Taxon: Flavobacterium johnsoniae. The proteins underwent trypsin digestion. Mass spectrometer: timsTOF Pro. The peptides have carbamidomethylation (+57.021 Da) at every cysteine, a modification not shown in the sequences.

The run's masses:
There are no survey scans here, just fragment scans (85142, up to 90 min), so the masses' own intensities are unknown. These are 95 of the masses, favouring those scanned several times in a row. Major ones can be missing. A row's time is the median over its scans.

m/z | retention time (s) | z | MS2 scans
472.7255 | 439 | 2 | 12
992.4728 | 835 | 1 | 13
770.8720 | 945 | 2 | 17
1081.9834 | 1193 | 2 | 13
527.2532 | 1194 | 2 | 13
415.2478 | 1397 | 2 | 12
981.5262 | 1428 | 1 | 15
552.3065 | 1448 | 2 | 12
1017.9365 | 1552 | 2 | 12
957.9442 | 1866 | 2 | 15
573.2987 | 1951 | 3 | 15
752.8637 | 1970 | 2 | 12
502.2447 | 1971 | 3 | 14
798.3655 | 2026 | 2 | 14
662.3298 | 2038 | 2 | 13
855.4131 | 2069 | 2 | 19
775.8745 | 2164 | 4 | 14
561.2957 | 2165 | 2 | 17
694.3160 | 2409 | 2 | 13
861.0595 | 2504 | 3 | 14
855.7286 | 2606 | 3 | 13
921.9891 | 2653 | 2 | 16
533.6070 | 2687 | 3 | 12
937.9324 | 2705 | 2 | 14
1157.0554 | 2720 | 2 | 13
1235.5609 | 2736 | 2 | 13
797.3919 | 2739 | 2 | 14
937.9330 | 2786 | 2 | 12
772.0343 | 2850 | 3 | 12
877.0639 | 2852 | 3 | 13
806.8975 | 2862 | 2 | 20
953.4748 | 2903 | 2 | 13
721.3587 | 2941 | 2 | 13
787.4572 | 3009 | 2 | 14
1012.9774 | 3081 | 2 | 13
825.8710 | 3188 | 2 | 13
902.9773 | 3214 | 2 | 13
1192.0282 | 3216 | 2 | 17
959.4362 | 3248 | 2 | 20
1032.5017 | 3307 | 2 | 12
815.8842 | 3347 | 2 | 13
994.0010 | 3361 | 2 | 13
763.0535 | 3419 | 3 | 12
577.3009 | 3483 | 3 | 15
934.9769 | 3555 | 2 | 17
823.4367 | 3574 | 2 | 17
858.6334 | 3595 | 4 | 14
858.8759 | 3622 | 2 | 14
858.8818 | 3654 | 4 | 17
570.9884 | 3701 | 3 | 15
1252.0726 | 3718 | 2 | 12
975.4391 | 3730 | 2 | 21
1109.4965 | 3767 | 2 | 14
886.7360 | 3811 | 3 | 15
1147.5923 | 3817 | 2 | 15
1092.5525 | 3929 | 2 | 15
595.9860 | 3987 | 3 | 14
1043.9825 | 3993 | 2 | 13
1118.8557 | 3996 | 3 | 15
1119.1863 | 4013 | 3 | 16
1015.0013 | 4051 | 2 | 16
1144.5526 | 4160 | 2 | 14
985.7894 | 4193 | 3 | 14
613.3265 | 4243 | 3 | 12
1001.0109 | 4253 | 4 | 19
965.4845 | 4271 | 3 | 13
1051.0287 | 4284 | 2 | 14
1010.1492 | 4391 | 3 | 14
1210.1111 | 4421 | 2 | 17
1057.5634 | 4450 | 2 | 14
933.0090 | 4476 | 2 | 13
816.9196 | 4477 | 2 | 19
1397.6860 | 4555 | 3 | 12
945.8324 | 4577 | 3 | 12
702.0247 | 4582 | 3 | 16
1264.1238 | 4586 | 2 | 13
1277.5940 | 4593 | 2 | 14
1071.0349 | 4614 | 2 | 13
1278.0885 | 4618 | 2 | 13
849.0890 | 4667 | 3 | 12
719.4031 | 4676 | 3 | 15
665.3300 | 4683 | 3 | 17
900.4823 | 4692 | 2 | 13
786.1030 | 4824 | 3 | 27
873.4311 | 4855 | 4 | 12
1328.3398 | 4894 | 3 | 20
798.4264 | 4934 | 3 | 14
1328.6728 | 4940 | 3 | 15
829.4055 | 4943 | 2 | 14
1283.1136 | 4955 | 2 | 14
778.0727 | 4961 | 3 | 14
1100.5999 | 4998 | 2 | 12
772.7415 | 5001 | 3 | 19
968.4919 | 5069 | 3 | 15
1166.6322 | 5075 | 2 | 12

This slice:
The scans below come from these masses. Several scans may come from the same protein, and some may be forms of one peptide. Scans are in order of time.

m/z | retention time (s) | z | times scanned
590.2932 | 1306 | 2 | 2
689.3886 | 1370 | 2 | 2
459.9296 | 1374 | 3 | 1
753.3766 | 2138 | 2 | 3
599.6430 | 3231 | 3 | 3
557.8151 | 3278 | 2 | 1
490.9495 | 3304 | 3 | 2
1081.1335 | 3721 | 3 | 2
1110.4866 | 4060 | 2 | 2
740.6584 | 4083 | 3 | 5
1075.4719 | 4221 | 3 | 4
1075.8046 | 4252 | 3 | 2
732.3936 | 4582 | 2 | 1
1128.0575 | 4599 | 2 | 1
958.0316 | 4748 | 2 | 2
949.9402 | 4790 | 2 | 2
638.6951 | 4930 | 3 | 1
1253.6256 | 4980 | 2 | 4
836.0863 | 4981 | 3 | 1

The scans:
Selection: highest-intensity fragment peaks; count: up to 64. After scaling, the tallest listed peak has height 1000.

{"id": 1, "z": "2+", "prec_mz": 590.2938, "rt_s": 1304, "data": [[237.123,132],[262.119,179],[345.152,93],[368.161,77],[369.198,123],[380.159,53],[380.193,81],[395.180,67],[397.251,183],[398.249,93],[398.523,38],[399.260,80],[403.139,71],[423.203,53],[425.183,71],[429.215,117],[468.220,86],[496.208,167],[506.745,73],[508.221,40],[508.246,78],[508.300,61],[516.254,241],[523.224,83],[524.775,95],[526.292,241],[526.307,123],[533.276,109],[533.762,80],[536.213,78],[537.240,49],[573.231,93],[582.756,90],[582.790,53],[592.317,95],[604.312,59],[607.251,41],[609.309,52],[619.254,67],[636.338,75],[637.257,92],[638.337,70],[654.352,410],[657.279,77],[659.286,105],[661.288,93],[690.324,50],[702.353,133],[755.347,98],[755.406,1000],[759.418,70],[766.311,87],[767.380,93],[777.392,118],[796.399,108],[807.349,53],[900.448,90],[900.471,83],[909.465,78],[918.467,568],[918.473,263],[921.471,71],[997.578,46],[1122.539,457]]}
Interpreted peaks: {"y3": 397.251, "y4": 526.292, "y5": 654.352, "y6": 755.406, "y7": 918.467, "y8++": 533.276, "y9": 1122.539, "b3": 262.119, "b4": 425.183, "y5-H2O": 636.338, "y6-H2O++": 369.198, "y7-H2O": 900.448, "b5-H2O": 508.221, "b6-NH3": 637.257, "b7-NH3": 766.311, "int(GFY)": 368.161, "int(EHI)": 380.193}
First choice: GGFYTQEHIK
Confidence: 99%
Source protein: beta-N-acetylhexosaminidase (Fjoh_4808, A5FAG5)

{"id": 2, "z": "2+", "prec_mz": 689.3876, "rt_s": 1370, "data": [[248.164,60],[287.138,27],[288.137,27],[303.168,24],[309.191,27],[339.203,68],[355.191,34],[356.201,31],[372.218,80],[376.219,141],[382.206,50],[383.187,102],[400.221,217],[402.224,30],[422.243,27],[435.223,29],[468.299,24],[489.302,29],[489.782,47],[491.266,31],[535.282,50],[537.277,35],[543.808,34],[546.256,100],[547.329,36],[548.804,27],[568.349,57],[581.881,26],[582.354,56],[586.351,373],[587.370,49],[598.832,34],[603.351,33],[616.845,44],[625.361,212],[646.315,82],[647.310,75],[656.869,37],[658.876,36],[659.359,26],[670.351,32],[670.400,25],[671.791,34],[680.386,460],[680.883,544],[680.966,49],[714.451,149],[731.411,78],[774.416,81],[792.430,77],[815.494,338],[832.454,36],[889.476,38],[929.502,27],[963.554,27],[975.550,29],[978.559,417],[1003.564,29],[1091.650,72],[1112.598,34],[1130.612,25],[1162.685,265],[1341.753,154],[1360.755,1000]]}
Interpreted peaks: {"y2": 248.164, "y3": 376.219, "y4": 489.302, "y5": 586.351, "y6": 714.451, "y7": 815.494, "y8": 978.559, "y8++": 489.782, "y9": 1091.650, "y10": 1162.685, "y11++": 625.361, "b3": 287.138, "b4": 400.221, "b7": 792.430, "b8": 889.476, "b10": 1130.612, "y5-H2O": 568.349, "y11-NH3++": 616.845, "b4-H2O": 382.206, "b4-NH3": 383.187, "b5-NH3": 546.256, "b6-H2O": 646.315, "b6-NH3": 647.310, "b7-H2O": 774.416, "b10-H2O": 1112.598, "prec-H2O++": 680.386, "prec-NH3++": 680.883, "int(PIQ)": 339.203, "int(SALY)": 435.223}
First choice: QSALYTKPIQTK
Confidence: 99%
Source protein: beta-N-acetylhexosaminidase (Fjoh_4808, A5FAG5)

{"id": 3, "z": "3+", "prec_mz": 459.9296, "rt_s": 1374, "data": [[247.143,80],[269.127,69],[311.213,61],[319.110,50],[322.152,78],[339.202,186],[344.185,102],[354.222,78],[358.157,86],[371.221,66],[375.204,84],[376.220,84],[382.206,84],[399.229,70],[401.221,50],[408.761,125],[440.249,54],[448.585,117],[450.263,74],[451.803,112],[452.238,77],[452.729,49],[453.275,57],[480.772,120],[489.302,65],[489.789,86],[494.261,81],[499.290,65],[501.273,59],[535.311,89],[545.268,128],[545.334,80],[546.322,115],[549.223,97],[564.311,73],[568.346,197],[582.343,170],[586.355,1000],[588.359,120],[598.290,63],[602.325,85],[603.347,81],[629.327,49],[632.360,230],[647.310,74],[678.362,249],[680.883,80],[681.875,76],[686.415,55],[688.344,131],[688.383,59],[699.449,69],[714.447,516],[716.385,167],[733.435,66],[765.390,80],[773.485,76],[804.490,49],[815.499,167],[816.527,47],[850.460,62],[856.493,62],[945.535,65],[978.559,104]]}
Same neutral mass as scan 2, at another charge and at about the same time. The peaks in common include that scan's y3, y4, y5, y6, y7, y8 and y8++.
Interpreted peaks: {"y3": 376.220, "y4": 489.302, "y5": 586.355, "y6": 714.447, "y7": 815.499, "y8": 978.559, "y8++": 489.789, "y9++": 546.322, "y5-H2O": 568.346, "y8-H2O++": 480.772, "b3-H2O": 269.127, "b4-H2O": 382.206, "b5-H2O": 545.268, "b6-NH3": 647.310, "int(PIQ)": 339.202, "int(PIQT)": 440.249}
First choice: QSALYTKPIQTK
Confidence: 99%
Source protein: beta-N-acetylhexosaminidase (Fjoh_4808, A5FAG5)

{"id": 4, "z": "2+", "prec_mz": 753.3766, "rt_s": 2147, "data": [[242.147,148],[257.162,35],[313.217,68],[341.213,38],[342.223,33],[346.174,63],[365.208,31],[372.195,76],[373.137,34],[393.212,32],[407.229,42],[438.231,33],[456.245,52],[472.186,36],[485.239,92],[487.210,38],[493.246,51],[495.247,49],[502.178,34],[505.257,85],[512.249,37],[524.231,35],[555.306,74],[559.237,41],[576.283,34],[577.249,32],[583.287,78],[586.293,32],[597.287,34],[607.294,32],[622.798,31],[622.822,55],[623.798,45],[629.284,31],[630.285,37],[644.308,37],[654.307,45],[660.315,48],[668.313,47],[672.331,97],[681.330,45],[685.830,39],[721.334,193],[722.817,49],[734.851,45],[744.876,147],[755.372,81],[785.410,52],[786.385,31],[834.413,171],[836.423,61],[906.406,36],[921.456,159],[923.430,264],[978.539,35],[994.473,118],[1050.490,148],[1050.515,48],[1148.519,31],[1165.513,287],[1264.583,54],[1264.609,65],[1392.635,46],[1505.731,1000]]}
Interpreted peaks: nothing assigned
First choice: unknown

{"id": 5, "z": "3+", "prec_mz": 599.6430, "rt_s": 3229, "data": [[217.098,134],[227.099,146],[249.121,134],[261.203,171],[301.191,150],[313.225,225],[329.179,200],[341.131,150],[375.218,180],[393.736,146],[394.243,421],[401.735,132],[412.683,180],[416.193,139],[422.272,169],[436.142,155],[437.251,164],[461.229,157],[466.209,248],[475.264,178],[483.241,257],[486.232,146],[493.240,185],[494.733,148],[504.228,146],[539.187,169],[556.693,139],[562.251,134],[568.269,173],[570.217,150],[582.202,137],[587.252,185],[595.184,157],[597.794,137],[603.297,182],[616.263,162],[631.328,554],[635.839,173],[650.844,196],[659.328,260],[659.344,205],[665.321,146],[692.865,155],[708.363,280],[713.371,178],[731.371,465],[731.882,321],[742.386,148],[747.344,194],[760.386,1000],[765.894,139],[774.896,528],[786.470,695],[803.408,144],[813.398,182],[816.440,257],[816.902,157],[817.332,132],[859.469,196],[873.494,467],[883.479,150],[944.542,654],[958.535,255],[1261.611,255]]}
Interpreted peaks: {"y3": 375.218, "y7": 786.470, "y7++": 393.736, "y8": 873.494, "y8++": 437.251, "y9": 944.542, "y14++": 774.896, "b2": 249.121, "y12-NH3++": 635.839, "y14-H2O++": 765.894, "b15-H2O++": 816.902}
First choice: TFFNEDVASPSVKVEK
Confidence: 90%
Source protein: beta-N-acetylhexosaminidase (Fjoh_4808, A5FAG5)

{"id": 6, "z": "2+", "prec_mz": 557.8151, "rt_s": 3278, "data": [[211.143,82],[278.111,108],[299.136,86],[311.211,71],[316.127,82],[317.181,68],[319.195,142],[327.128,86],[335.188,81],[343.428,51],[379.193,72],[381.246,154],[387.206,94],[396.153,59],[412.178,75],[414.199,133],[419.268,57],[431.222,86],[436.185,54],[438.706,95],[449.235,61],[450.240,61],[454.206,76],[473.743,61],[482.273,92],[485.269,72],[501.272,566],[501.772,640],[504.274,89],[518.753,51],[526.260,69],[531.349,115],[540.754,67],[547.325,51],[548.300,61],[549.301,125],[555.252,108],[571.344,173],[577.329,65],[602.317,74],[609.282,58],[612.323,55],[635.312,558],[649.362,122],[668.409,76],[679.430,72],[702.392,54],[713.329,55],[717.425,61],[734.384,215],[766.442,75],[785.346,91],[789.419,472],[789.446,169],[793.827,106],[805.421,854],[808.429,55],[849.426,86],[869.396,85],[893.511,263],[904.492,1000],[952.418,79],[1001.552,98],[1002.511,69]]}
Interpreted peaks: {"y3": 335.188, "y4": 449.235, "y5": 635.312, "y6": 734.384, "y7": 805.421, "y8": 904.492, "y9": 1001.552, "y9++": 501.272, "b2": 211.143, "b4": 381.246, "y3-H2O": 317.181, "y4-H2O": 431.222, "prec-NH3++": 549.301, "y9++ 13C": 501.772}
First choice: LPVAVWNTSK
Confidence: 99%
Source protein: beta-N-acetylhexosaminidase (Fjoh_4808, A5FAG5)
Apparently also in the isolation window: GYGASFLVATK [z=2] - b3 278.111, y3 319.195, b5 436.185, y5 531.349, y9 893.511

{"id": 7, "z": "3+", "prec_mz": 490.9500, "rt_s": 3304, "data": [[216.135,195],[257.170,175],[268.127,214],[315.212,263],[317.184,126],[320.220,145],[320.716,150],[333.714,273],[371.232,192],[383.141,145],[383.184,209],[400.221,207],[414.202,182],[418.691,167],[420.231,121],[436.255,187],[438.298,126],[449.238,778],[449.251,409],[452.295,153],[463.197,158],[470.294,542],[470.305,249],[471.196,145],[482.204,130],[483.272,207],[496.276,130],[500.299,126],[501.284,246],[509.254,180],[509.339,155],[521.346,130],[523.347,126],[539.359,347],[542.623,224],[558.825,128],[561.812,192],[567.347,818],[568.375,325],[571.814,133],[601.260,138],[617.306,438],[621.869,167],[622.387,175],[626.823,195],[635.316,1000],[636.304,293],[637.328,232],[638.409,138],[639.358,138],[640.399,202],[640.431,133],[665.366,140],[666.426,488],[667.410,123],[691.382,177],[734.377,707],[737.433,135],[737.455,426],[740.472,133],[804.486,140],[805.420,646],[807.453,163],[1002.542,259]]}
Relative to scan 6, this peptide measures about 356.21 Da heavier. Shared peaks include scan 6's y4, y5, y6, y7 and y9++. Shifted by that mass: that scan's b2 to 567.347 (b5 here), b4 to 737.455 (b7 here).
Interpreted peaks: {"y4": 449.238, "y5": 635.316, "y6": 734.377, "y7": 805.420, "y9++": 501.284, "y11++": 621.869, "b4": 470.294, "b5": 567.347, "b6": 666.426, "b6++": 333.714, "b7": 737.455, "y2-H2O": 216.135, "y3-H2O": 317.184, "y5-H2O": 617.306, "b4-H2O": 452.295, "a5": 539.359, "int(EKL)": 371.232}
First choice: VEKLPVAVWNTSK
Confidence: 99%
Source protein: beta-N-acetylhexosaminidase (Fjoh_4808, A5FAG5)

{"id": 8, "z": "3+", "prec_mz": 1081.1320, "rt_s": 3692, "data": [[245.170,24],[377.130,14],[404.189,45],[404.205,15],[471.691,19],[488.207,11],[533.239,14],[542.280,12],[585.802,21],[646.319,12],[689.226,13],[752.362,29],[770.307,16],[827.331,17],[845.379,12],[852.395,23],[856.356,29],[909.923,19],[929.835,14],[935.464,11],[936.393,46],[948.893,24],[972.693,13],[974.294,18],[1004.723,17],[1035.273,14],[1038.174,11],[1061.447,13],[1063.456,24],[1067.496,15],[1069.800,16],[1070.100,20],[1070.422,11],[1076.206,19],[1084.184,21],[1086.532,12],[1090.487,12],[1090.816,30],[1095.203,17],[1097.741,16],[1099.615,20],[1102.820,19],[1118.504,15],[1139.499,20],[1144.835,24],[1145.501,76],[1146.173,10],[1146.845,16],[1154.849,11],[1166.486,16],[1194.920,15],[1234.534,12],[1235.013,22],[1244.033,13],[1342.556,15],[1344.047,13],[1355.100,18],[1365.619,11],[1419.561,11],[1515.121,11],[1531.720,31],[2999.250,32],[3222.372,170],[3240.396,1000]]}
Interpreted peaks: {"y3": 404.189, "y4": 533.239, "y5": 646.319, "y9": 1063.456, "y13++": 770.307, "y14++": 827.331, "y23++": 1342.556, "y26++": 1515.121, "b13": 1531.720, "b24++": 1355.100, "y17-H2O++": 948.893, "y19-NH3++": 1070.422, "b21-NH3++": 1145.501}
First choice: VLN[+0.9840]MVHQM[+15.9949]DLEGFGNCTNTGACEIECPK
Confidence: 40%
Alternatives: VLNMVHQM[+15.9949]DLEGFGNCTNTGACEIECPK isolated at M+1, 15%; VLNMVHQM[+15.9949]DLEGFGN[+0.9840]CTNTGACEIECPK, 10%; VLN[+0.9840]M[+15.9949]VHQMDLEGFGNCTNTGACEIECPK, 5%; something else, 30%
Source protein: Succinate dehydrogenase / fumarate reductase iron-sulfur subunit (SAMN05444388_109144, A0A1M6NXJ4), if the peptide is right

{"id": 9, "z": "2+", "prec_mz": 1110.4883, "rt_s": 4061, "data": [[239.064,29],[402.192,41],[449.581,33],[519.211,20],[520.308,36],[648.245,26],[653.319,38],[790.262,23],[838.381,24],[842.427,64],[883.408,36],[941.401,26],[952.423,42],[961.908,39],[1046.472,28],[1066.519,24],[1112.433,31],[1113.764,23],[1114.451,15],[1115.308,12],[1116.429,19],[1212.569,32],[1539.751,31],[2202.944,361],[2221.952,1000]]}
Interpreted peaks: {"y8": 838.381, "y9": 952.423, "y11": 1212.569, "b6": 648.245, "b7-H2O": 790.262}
First choice: EGICGMCSLFINGEAHGPDR
Confidence: 60%
Alternatives: something else, 40%
Source protein: Succinate dehydrogenase / fumarate reductase iron-sulfur subunit (SAMN05444388_109144, A0A1M6NXJ4), if the peptide is right

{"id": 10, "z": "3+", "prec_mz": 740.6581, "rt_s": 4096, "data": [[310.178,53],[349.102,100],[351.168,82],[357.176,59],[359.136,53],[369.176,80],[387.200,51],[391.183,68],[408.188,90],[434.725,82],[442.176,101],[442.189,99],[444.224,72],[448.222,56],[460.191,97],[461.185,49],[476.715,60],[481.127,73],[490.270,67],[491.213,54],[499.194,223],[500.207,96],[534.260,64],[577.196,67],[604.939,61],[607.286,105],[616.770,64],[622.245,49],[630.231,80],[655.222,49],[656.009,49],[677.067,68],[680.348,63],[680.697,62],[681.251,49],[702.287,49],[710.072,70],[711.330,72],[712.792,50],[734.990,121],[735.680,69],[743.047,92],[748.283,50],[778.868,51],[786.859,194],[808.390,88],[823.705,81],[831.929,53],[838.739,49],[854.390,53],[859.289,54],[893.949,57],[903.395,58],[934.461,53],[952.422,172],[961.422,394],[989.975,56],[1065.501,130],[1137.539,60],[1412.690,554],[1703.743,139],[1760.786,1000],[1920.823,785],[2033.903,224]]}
Interpreted peaks: {"y3": 387.200, "y4": 444.224, "y7++": 391.183, "y9": 952.422, "y9++": 476.715, "y10": 1065.501, "y13": 1412.690, "y14++": 786.859, "y15": 1703.743, "y16": 1760.786, "y17": 1920.823, "y18": 2033.903, "b4": 460.191, "b4-H2O": 442.176, "b5-H2O": 499.194, "b6-H2O": 630.231, "prec-NH3+++": 734.990, "int(CGM)": 349.102}
First choice: EGICGMCSLFINGEAHGPDR
Confidence: 99%
Source protein: Succinate dehydrogenase / fumarate reductase iron-sulfur subunit (SAMN05444388_109144, A0A1M6NXJ4)

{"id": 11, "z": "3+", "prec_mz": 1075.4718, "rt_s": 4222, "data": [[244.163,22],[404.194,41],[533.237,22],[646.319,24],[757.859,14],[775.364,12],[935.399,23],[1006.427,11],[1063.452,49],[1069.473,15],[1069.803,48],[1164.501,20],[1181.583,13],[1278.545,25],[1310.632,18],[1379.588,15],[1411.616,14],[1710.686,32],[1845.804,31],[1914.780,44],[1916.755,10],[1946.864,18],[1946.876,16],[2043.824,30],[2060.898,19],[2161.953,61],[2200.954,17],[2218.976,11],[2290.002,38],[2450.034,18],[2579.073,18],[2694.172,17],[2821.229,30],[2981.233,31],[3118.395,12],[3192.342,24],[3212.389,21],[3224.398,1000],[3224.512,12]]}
Interpreted peaks: {"y2": 244.163, "y3": 404.194, "y4": 533.237, "y5": 646.319, "y6": 775.364, "y7": 935.399, "y8": 1006.427, "y9": 1063.452, "y10": 1164.501, "y11": 1278.545, "y12": 1379.588, "y15": 1710.686, "y17": 1914.780, "y18": 2043.824, "b10": 1181.583, "b11": 1310.632, "b13++": 757.859, "b16": 1845.804, "b17": 1946.864, "b18": 2060.898, "b19": 2161.953, "b20": 2218.976, "b21": 2290.002, "b22": 2450.034, "b23": 2579.073, "b25": 2821.229, "b26": 2981.233, "b20-H2O": 2200.954, "prec-H2O+++": 1069.473, "prec-NH3+++": 1069.803, "prec": 3224.398}
First choice: VLNMVHQMDLEGFGNCTNTGACEIECPK
Confidence: 99%
Source protein: Succinate dehydrogenase / fumarate reductase iron-sulfur subunit (SAMN05444388_109144, A0A1M6NXJ4)

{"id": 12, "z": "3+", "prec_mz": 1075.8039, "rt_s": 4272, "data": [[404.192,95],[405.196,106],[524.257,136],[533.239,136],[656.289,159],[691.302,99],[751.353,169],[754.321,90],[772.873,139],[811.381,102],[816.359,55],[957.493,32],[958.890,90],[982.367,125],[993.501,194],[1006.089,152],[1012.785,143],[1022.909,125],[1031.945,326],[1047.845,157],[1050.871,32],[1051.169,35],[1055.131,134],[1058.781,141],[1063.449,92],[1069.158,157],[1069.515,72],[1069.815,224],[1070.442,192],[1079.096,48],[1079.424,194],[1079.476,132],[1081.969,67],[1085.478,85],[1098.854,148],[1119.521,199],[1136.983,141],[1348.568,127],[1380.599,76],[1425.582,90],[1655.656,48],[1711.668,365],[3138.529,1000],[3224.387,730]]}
Compared with scan 11, the neutral mass is about 1.00 Da heavier. Recurring here: scan 11's y3, y4 and y9. Moved by the same mass: scan 11's y12 to 1380.599, y15 to 1711.668.
Interpreted peaks: {"y3": 404.192, "y4": 533.239, "y9": 1063.449, "y12": 1380.599, "y15": 1711.668, "y18++": 1022.909, "y20++": 1136.983, "b19++": 1081.969, "y19-H2O++": 1070.442}
First choice: VLNMVHQMDLEGFGNCTN[+0.9840]TGACEIECPK
Confidence: 65%
Alternatives: VLNMVHQMDLEGFGN[+0.9840]CTNTGACEIECPK, 20%; something else, 15%
The fragments leave the site open.
Source protein: Succinate dehydrogenase / fumarate reductase iron-sulfur subunit (SAMN05444388_109144, A0A1M6NXJ4)

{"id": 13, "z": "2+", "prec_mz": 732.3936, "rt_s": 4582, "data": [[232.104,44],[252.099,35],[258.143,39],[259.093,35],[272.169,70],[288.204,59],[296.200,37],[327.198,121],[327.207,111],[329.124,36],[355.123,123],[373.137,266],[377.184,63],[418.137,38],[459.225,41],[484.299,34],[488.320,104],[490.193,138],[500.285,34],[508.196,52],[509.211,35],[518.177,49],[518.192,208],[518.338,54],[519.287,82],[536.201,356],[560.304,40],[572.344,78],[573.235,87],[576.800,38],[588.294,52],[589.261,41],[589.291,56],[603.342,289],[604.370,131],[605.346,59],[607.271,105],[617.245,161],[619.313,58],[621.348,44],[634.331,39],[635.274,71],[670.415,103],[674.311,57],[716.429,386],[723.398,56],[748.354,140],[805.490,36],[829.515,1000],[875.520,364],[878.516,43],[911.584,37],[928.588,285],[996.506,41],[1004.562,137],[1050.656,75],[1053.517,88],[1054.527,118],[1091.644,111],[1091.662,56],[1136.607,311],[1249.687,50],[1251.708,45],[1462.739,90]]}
Interpreted peaks: {"y2": 288.204, "y4": 488.320, "y5": 603.342, "y6": 716.429, "y7": 829.515, "y8": 928.588, "y9": 1091.644, "b2": 259.093, "b3": 373.137, "b4": 536.201, "b5": 635.274, "b6": 748.354, "b3-H2O": 355.123, "b4-H2O": 518.192, "a5": 607.271, "prec-H2O++": 723.398, "int(NYV)": 377.184}
First choice: EENYVLLDSIIR
Confidence: 99%
Source protein: beta-N-acetylhexosaminidase (Fjoh_4808, A5FAG5)

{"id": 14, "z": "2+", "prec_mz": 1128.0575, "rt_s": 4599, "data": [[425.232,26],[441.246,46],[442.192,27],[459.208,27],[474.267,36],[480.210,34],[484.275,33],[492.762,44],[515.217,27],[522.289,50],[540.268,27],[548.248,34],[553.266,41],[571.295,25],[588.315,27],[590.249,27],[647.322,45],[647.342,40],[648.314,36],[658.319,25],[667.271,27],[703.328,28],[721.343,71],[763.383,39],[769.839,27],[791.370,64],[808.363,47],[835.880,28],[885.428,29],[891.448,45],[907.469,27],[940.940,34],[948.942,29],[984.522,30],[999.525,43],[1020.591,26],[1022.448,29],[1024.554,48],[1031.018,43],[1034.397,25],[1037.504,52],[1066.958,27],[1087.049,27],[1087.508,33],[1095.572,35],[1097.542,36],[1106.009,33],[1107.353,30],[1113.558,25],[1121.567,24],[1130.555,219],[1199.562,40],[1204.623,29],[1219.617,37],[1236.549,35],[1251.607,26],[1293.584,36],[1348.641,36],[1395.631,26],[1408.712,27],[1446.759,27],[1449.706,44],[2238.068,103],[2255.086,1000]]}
Interpreted peaks: {"y4": 522.289, "y10": 1219.617, "y11": 1348.641, "b4": 474.267, "b5": 588.315, "b8": 907.469, "b10": 1199.562, "b5-NH3": 571.295, "b7-NH3": 791.370}
First choice: FIVNNGYVEYSYNGIDFIK
Confidence: 90%
Source protein: beta-N-acetylhexosaminidase (Fjoh_4808, A5FAG5)

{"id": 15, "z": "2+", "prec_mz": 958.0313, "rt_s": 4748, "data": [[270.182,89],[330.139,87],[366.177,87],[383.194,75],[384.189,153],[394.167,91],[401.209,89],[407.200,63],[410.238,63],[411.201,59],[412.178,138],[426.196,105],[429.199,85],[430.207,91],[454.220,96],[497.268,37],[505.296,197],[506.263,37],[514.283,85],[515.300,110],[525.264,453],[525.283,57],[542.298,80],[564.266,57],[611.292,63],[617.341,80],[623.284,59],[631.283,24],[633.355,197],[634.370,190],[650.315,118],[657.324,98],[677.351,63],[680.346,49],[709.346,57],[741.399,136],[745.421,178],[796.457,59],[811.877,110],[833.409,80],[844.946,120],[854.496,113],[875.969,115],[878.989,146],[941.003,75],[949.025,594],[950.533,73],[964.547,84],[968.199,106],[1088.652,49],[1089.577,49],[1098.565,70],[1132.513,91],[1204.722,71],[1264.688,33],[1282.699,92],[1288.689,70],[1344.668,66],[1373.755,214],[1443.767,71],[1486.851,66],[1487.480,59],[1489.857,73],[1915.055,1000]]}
Interpreted peaks: {"y5": 505.296, "y6": 633.355, "y10": 1088.652, "y13": 1373.755, "y14": 1486.851, "y17++": 878.989, "b4": 330.139, "b6": 542.298, "b7": 657.324, "b13": 1282.699, "b5-H2O": 411.201, "b5-NH3": 412.178, "b6-NH3": 525.264, "b13-H2O": 1264.688, "prec-H2O++": 949.025, "prec": 1915.055, "int(GVL)": 270.182}
First choice: SANGVLN[+0.9840]GLQTLLQISSAK
Confidence: 85%
Alternatives: something else, 15%
Source protein: beta-N-acetylhexosaminidase (Fjoh_4808, A5FAG5)

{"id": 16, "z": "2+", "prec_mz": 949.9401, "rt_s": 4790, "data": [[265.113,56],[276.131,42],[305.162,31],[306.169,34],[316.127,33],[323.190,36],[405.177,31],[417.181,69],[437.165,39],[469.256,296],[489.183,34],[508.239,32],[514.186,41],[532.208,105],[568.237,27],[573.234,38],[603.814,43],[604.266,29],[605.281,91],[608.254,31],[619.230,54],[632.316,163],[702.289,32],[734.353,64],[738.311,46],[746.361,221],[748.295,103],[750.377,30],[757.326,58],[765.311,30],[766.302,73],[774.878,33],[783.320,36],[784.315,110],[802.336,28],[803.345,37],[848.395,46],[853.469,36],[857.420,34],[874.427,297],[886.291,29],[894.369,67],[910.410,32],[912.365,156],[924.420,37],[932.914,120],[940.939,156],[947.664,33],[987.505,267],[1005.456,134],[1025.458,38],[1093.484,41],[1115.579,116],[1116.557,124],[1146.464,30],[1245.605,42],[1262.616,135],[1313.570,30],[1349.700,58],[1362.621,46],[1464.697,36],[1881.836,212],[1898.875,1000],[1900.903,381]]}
Interpreted peaks: {"y3": 469.256, "y4": 632.316, "y5": 746.361, "y6": 874.427, "y7": 987.505, "y8": 1115.579, "y9": 1262.616, "y11": 1464.697, "b7": 784.315, "b8": 912.365, "b9": 1025.458, "y2-NH3": 305.162, "y9-NH3": 1245.605, "y13-NH3++": 848.395, "b3-H2O": 316.127, "b4-H2O": 417.181, "b5-H2O": 532.208, "b6-H2O": 619.230, "b7-H2O": 766.302, "b8-H2O": 894.369, "prec-H2O++": 940.939, "prec": 1898.875}
First choice: EGFTDSFQLQNYFFR
Confidence: 99%
Source protein: beta-N-acetylhexosaminidase (Fjoh_4808, A5FAG5)

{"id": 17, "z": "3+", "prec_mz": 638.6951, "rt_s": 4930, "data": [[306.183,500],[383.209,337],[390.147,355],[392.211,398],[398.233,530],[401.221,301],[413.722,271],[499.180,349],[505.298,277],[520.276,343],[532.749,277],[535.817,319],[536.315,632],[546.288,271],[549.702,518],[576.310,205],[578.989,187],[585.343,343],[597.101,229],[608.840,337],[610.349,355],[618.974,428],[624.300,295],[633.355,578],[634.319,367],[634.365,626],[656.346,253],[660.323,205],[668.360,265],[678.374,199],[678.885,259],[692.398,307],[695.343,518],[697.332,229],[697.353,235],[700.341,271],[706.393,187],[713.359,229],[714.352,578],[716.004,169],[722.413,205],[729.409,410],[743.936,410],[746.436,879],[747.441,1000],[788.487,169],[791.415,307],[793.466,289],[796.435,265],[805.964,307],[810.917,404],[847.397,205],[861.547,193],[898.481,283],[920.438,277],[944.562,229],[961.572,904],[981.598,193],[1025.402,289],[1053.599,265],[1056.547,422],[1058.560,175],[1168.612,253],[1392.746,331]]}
Relative to scan 15, the neutral mass is about 0.98 Da lighter. The peaks in common include that scan's y5 and y6. Shifted by that mass: that scan's b7 to 656.346.
Interpreted peaks: {"y4": 392.211, "y5": 505.298, "y6": 633.355, "y7": 746.436, "b7": 656.346, "b8": 713.359, "b12": 1168.612, "y7-NH3": 729.409, "y10-H2O++": 535.817, "y10-NH3++": 536.315, "y13-NH3++": 678.374, "b8-H2O": 695.343, "b14-NH3": 1392.746}
First choice: SANGVLNGLQTLLQISSAK
Confidence: 90%
Source protein: beta-N-acetylhexosaminidase (Fjoh_4808, A5FAG5)

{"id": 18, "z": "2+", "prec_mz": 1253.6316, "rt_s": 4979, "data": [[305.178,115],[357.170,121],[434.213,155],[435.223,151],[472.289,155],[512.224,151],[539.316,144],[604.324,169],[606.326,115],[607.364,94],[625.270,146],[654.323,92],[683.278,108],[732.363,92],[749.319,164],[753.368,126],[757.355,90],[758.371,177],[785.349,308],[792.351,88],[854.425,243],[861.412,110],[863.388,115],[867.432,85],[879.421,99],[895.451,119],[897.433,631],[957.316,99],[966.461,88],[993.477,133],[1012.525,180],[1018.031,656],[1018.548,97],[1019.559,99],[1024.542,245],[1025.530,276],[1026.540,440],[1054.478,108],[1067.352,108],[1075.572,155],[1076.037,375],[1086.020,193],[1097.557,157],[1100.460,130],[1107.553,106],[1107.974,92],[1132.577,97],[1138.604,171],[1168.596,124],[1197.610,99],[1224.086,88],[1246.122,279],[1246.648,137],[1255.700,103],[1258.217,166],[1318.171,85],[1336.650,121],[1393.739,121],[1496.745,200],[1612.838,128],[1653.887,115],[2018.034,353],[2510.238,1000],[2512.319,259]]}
Interpreted peaks: {"y3": 305.178, "y6": 604.324, "y8": 854.425, "y10": 1024.542, "y14": 1496.745, "y19++": 1018.031, "b4": 357.170, "b9": 897.433, "b11": 1097.557, "b12": 1168.596, "y19-NH3": 2018.034, "b9-H2O": 879.421, "b10-NH3": 993.477, "b13-H2O": 1336.650}
First choice: GGEIDPNTLISAWQGISYGIESAK
Confidence: 90%
Source protein: beta-N-acetylhexosaminidase (Fjoh_4808, A5FAG5)

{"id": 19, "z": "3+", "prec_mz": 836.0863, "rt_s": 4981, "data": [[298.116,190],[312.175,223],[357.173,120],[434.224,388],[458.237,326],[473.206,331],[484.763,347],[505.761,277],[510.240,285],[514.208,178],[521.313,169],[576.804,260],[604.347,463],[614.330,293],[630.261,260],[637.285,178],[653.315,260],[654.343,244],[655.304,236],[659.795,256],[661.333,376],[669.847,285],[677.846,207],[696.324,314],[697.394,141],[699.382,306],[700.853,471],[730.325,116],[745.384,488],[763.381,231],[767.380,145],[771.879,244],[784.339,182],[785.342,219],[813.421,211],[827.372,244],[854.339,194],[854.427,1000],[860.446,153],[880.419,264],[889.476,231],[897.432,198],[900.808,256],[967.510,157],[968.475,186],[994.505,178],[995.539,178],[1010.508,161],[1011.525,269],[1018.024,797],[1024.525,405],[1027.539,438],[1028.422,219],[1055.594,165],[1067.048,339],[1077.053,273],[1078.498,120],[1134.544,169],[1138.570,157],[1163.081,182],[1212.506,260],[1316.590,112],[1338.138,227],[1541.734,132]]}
Same neutral mass as scan 18, at another charge and at about the same time. The peaks in common include that scan's b4, b9, y8, y10 and y19++.
Interpreted peaks: {"y4": 434.224, "y7": 767.380, "y8": 854.427, "y9": 967.510, "y10": 1024.525, "y11++": 576.804, "y12++": 669.847, "y19++": 1018.024, "b4": 357.173, "b8": 784.339, "b9": 897.432, "b10": 1010.508, "y12-NH3++": 661.333, "y20-NH3++": 1067.048, "b9-NH3": 880.419, "int(ISAW)": 458.237}
First choice: GGEIDPNTLISAWQGISYGIESAK
Confidence: 99%
Source protein: beta-N-acetylhexosaminidase (Fjoh_4808, A5FAG5)

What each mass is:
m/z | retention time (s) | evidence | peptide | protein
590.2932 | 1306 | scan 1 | GGFYTQEHIK | beta-N-acetylhexosaminidase (A5FAG5)
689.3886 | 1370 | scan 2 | QSALYTKPIQTK | beta-N-acetylhexosaminidase (A5FAG5)
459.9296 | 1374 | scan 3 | QSALYTKPIQTK | beta-N-acetylhexosaminidase (A5FAG5)
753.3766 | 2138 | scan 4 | unknown | -
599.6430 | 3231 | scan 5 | TFFNEDVASPSVKVEK | beta-N-acetylhexosaminidase (A5FAG5)
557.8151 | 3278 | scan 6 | LPVAVWNTSK | beta-N-acetylhexosaminidase (A5FAG5)
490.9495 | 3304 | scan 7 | VEKLPVAVWNTSK | beta-N-acetylhexosaminidase (A5FAG5)
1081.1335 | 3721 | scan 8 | VLN[+0.9840]MVHQM[+15.9949]DLEGFGNCTNTGACEIECPK (only a guess) | Succinate dehydrogenase / fumarate reductase iron-sulfur subunit (A0A1M6NXJ4), if the peptide is right
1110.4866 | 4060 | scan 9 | EGICGMCSLFINGEAHGPDR (uncertain) | Succinate dehydrogenase / fumarate reductase iron-sulfur subunit (A0A1M6NXJ4), if the peptide is right
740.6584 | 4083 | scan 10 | EGICGMCSLFINGEAHGPDR | Succinate dehydrogenase / fumarate reductase iron-sulfur subunit (A0A1M6NXJ4)
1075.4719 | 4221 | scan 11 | VLNMVHQMDLEGFGNCTNTGACEIECPK | Succinate dehydrogenase / fumarate reductase iron-sulfur subunit (A0A1M6NXJ4)
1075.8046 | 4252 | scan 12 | VLNMVHQMDLEGFGNCTN[+0.9840]TGACEIECPK (site uncertain) | Succinate dehydrogenase / fumarate reductase iron-sulfur subunit (A0A1M6NXJ4)
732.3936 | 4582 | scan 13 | EENYVLLDSIIR | beta-N-acetylhexosaminidase (A5FAG5)
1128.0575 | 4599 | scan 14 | FIVNNGYVEYSYNGIDFIK | beta-N-acetylhexosaminidase (A5FAG5)
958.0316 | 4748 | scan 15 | SANGVLN[+0.9840]GLQTLLQISSAK | beta-N-acetylhexosaminidase (A5FAG5)
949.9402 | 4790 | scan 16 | EGFTDSFQLQNYFFR | beta-N-acetylhexosaminidase (A5FAG5)
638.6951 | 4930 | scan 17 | SANGVLNGLQTLLQISSAK | beta-N-acetylhexosaminidase (A5FAG5)
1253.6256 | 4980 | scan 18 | GGEIDPNTLISAWQGISYGIESAK | beta-N-acetylhexosaminidase (A5FAG5)
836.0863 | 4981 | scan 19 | GGEIDPNTLISAWQGISYGIESAK | beta-N-acetylhexosaminidase (A5FAG5)

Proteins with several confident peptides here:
- Scans 1, 2, 3, 5, 6, 7, 13, 14, 15, 16, 17, 18 and 19: 10 peptides of beta-N-acetylhexosaminidase (Fjoh_4808, A5FAG5). These scans cover residues 115-133, 230-239, 296-307, 343-357, 379-402, 560-571, 580-605 and 774-792 of its 834 residues.
- Scans 10, 11 and 12: 2 peptides of Succinate dehydrogenase / fumarate reductase iron-sulfur subunit (SAMN05444388_109144, A0A1M6NXJ4). These scans cover residues 60-79 and 200-227 of its 248 residues. Scans 8 and 9 may belong here too.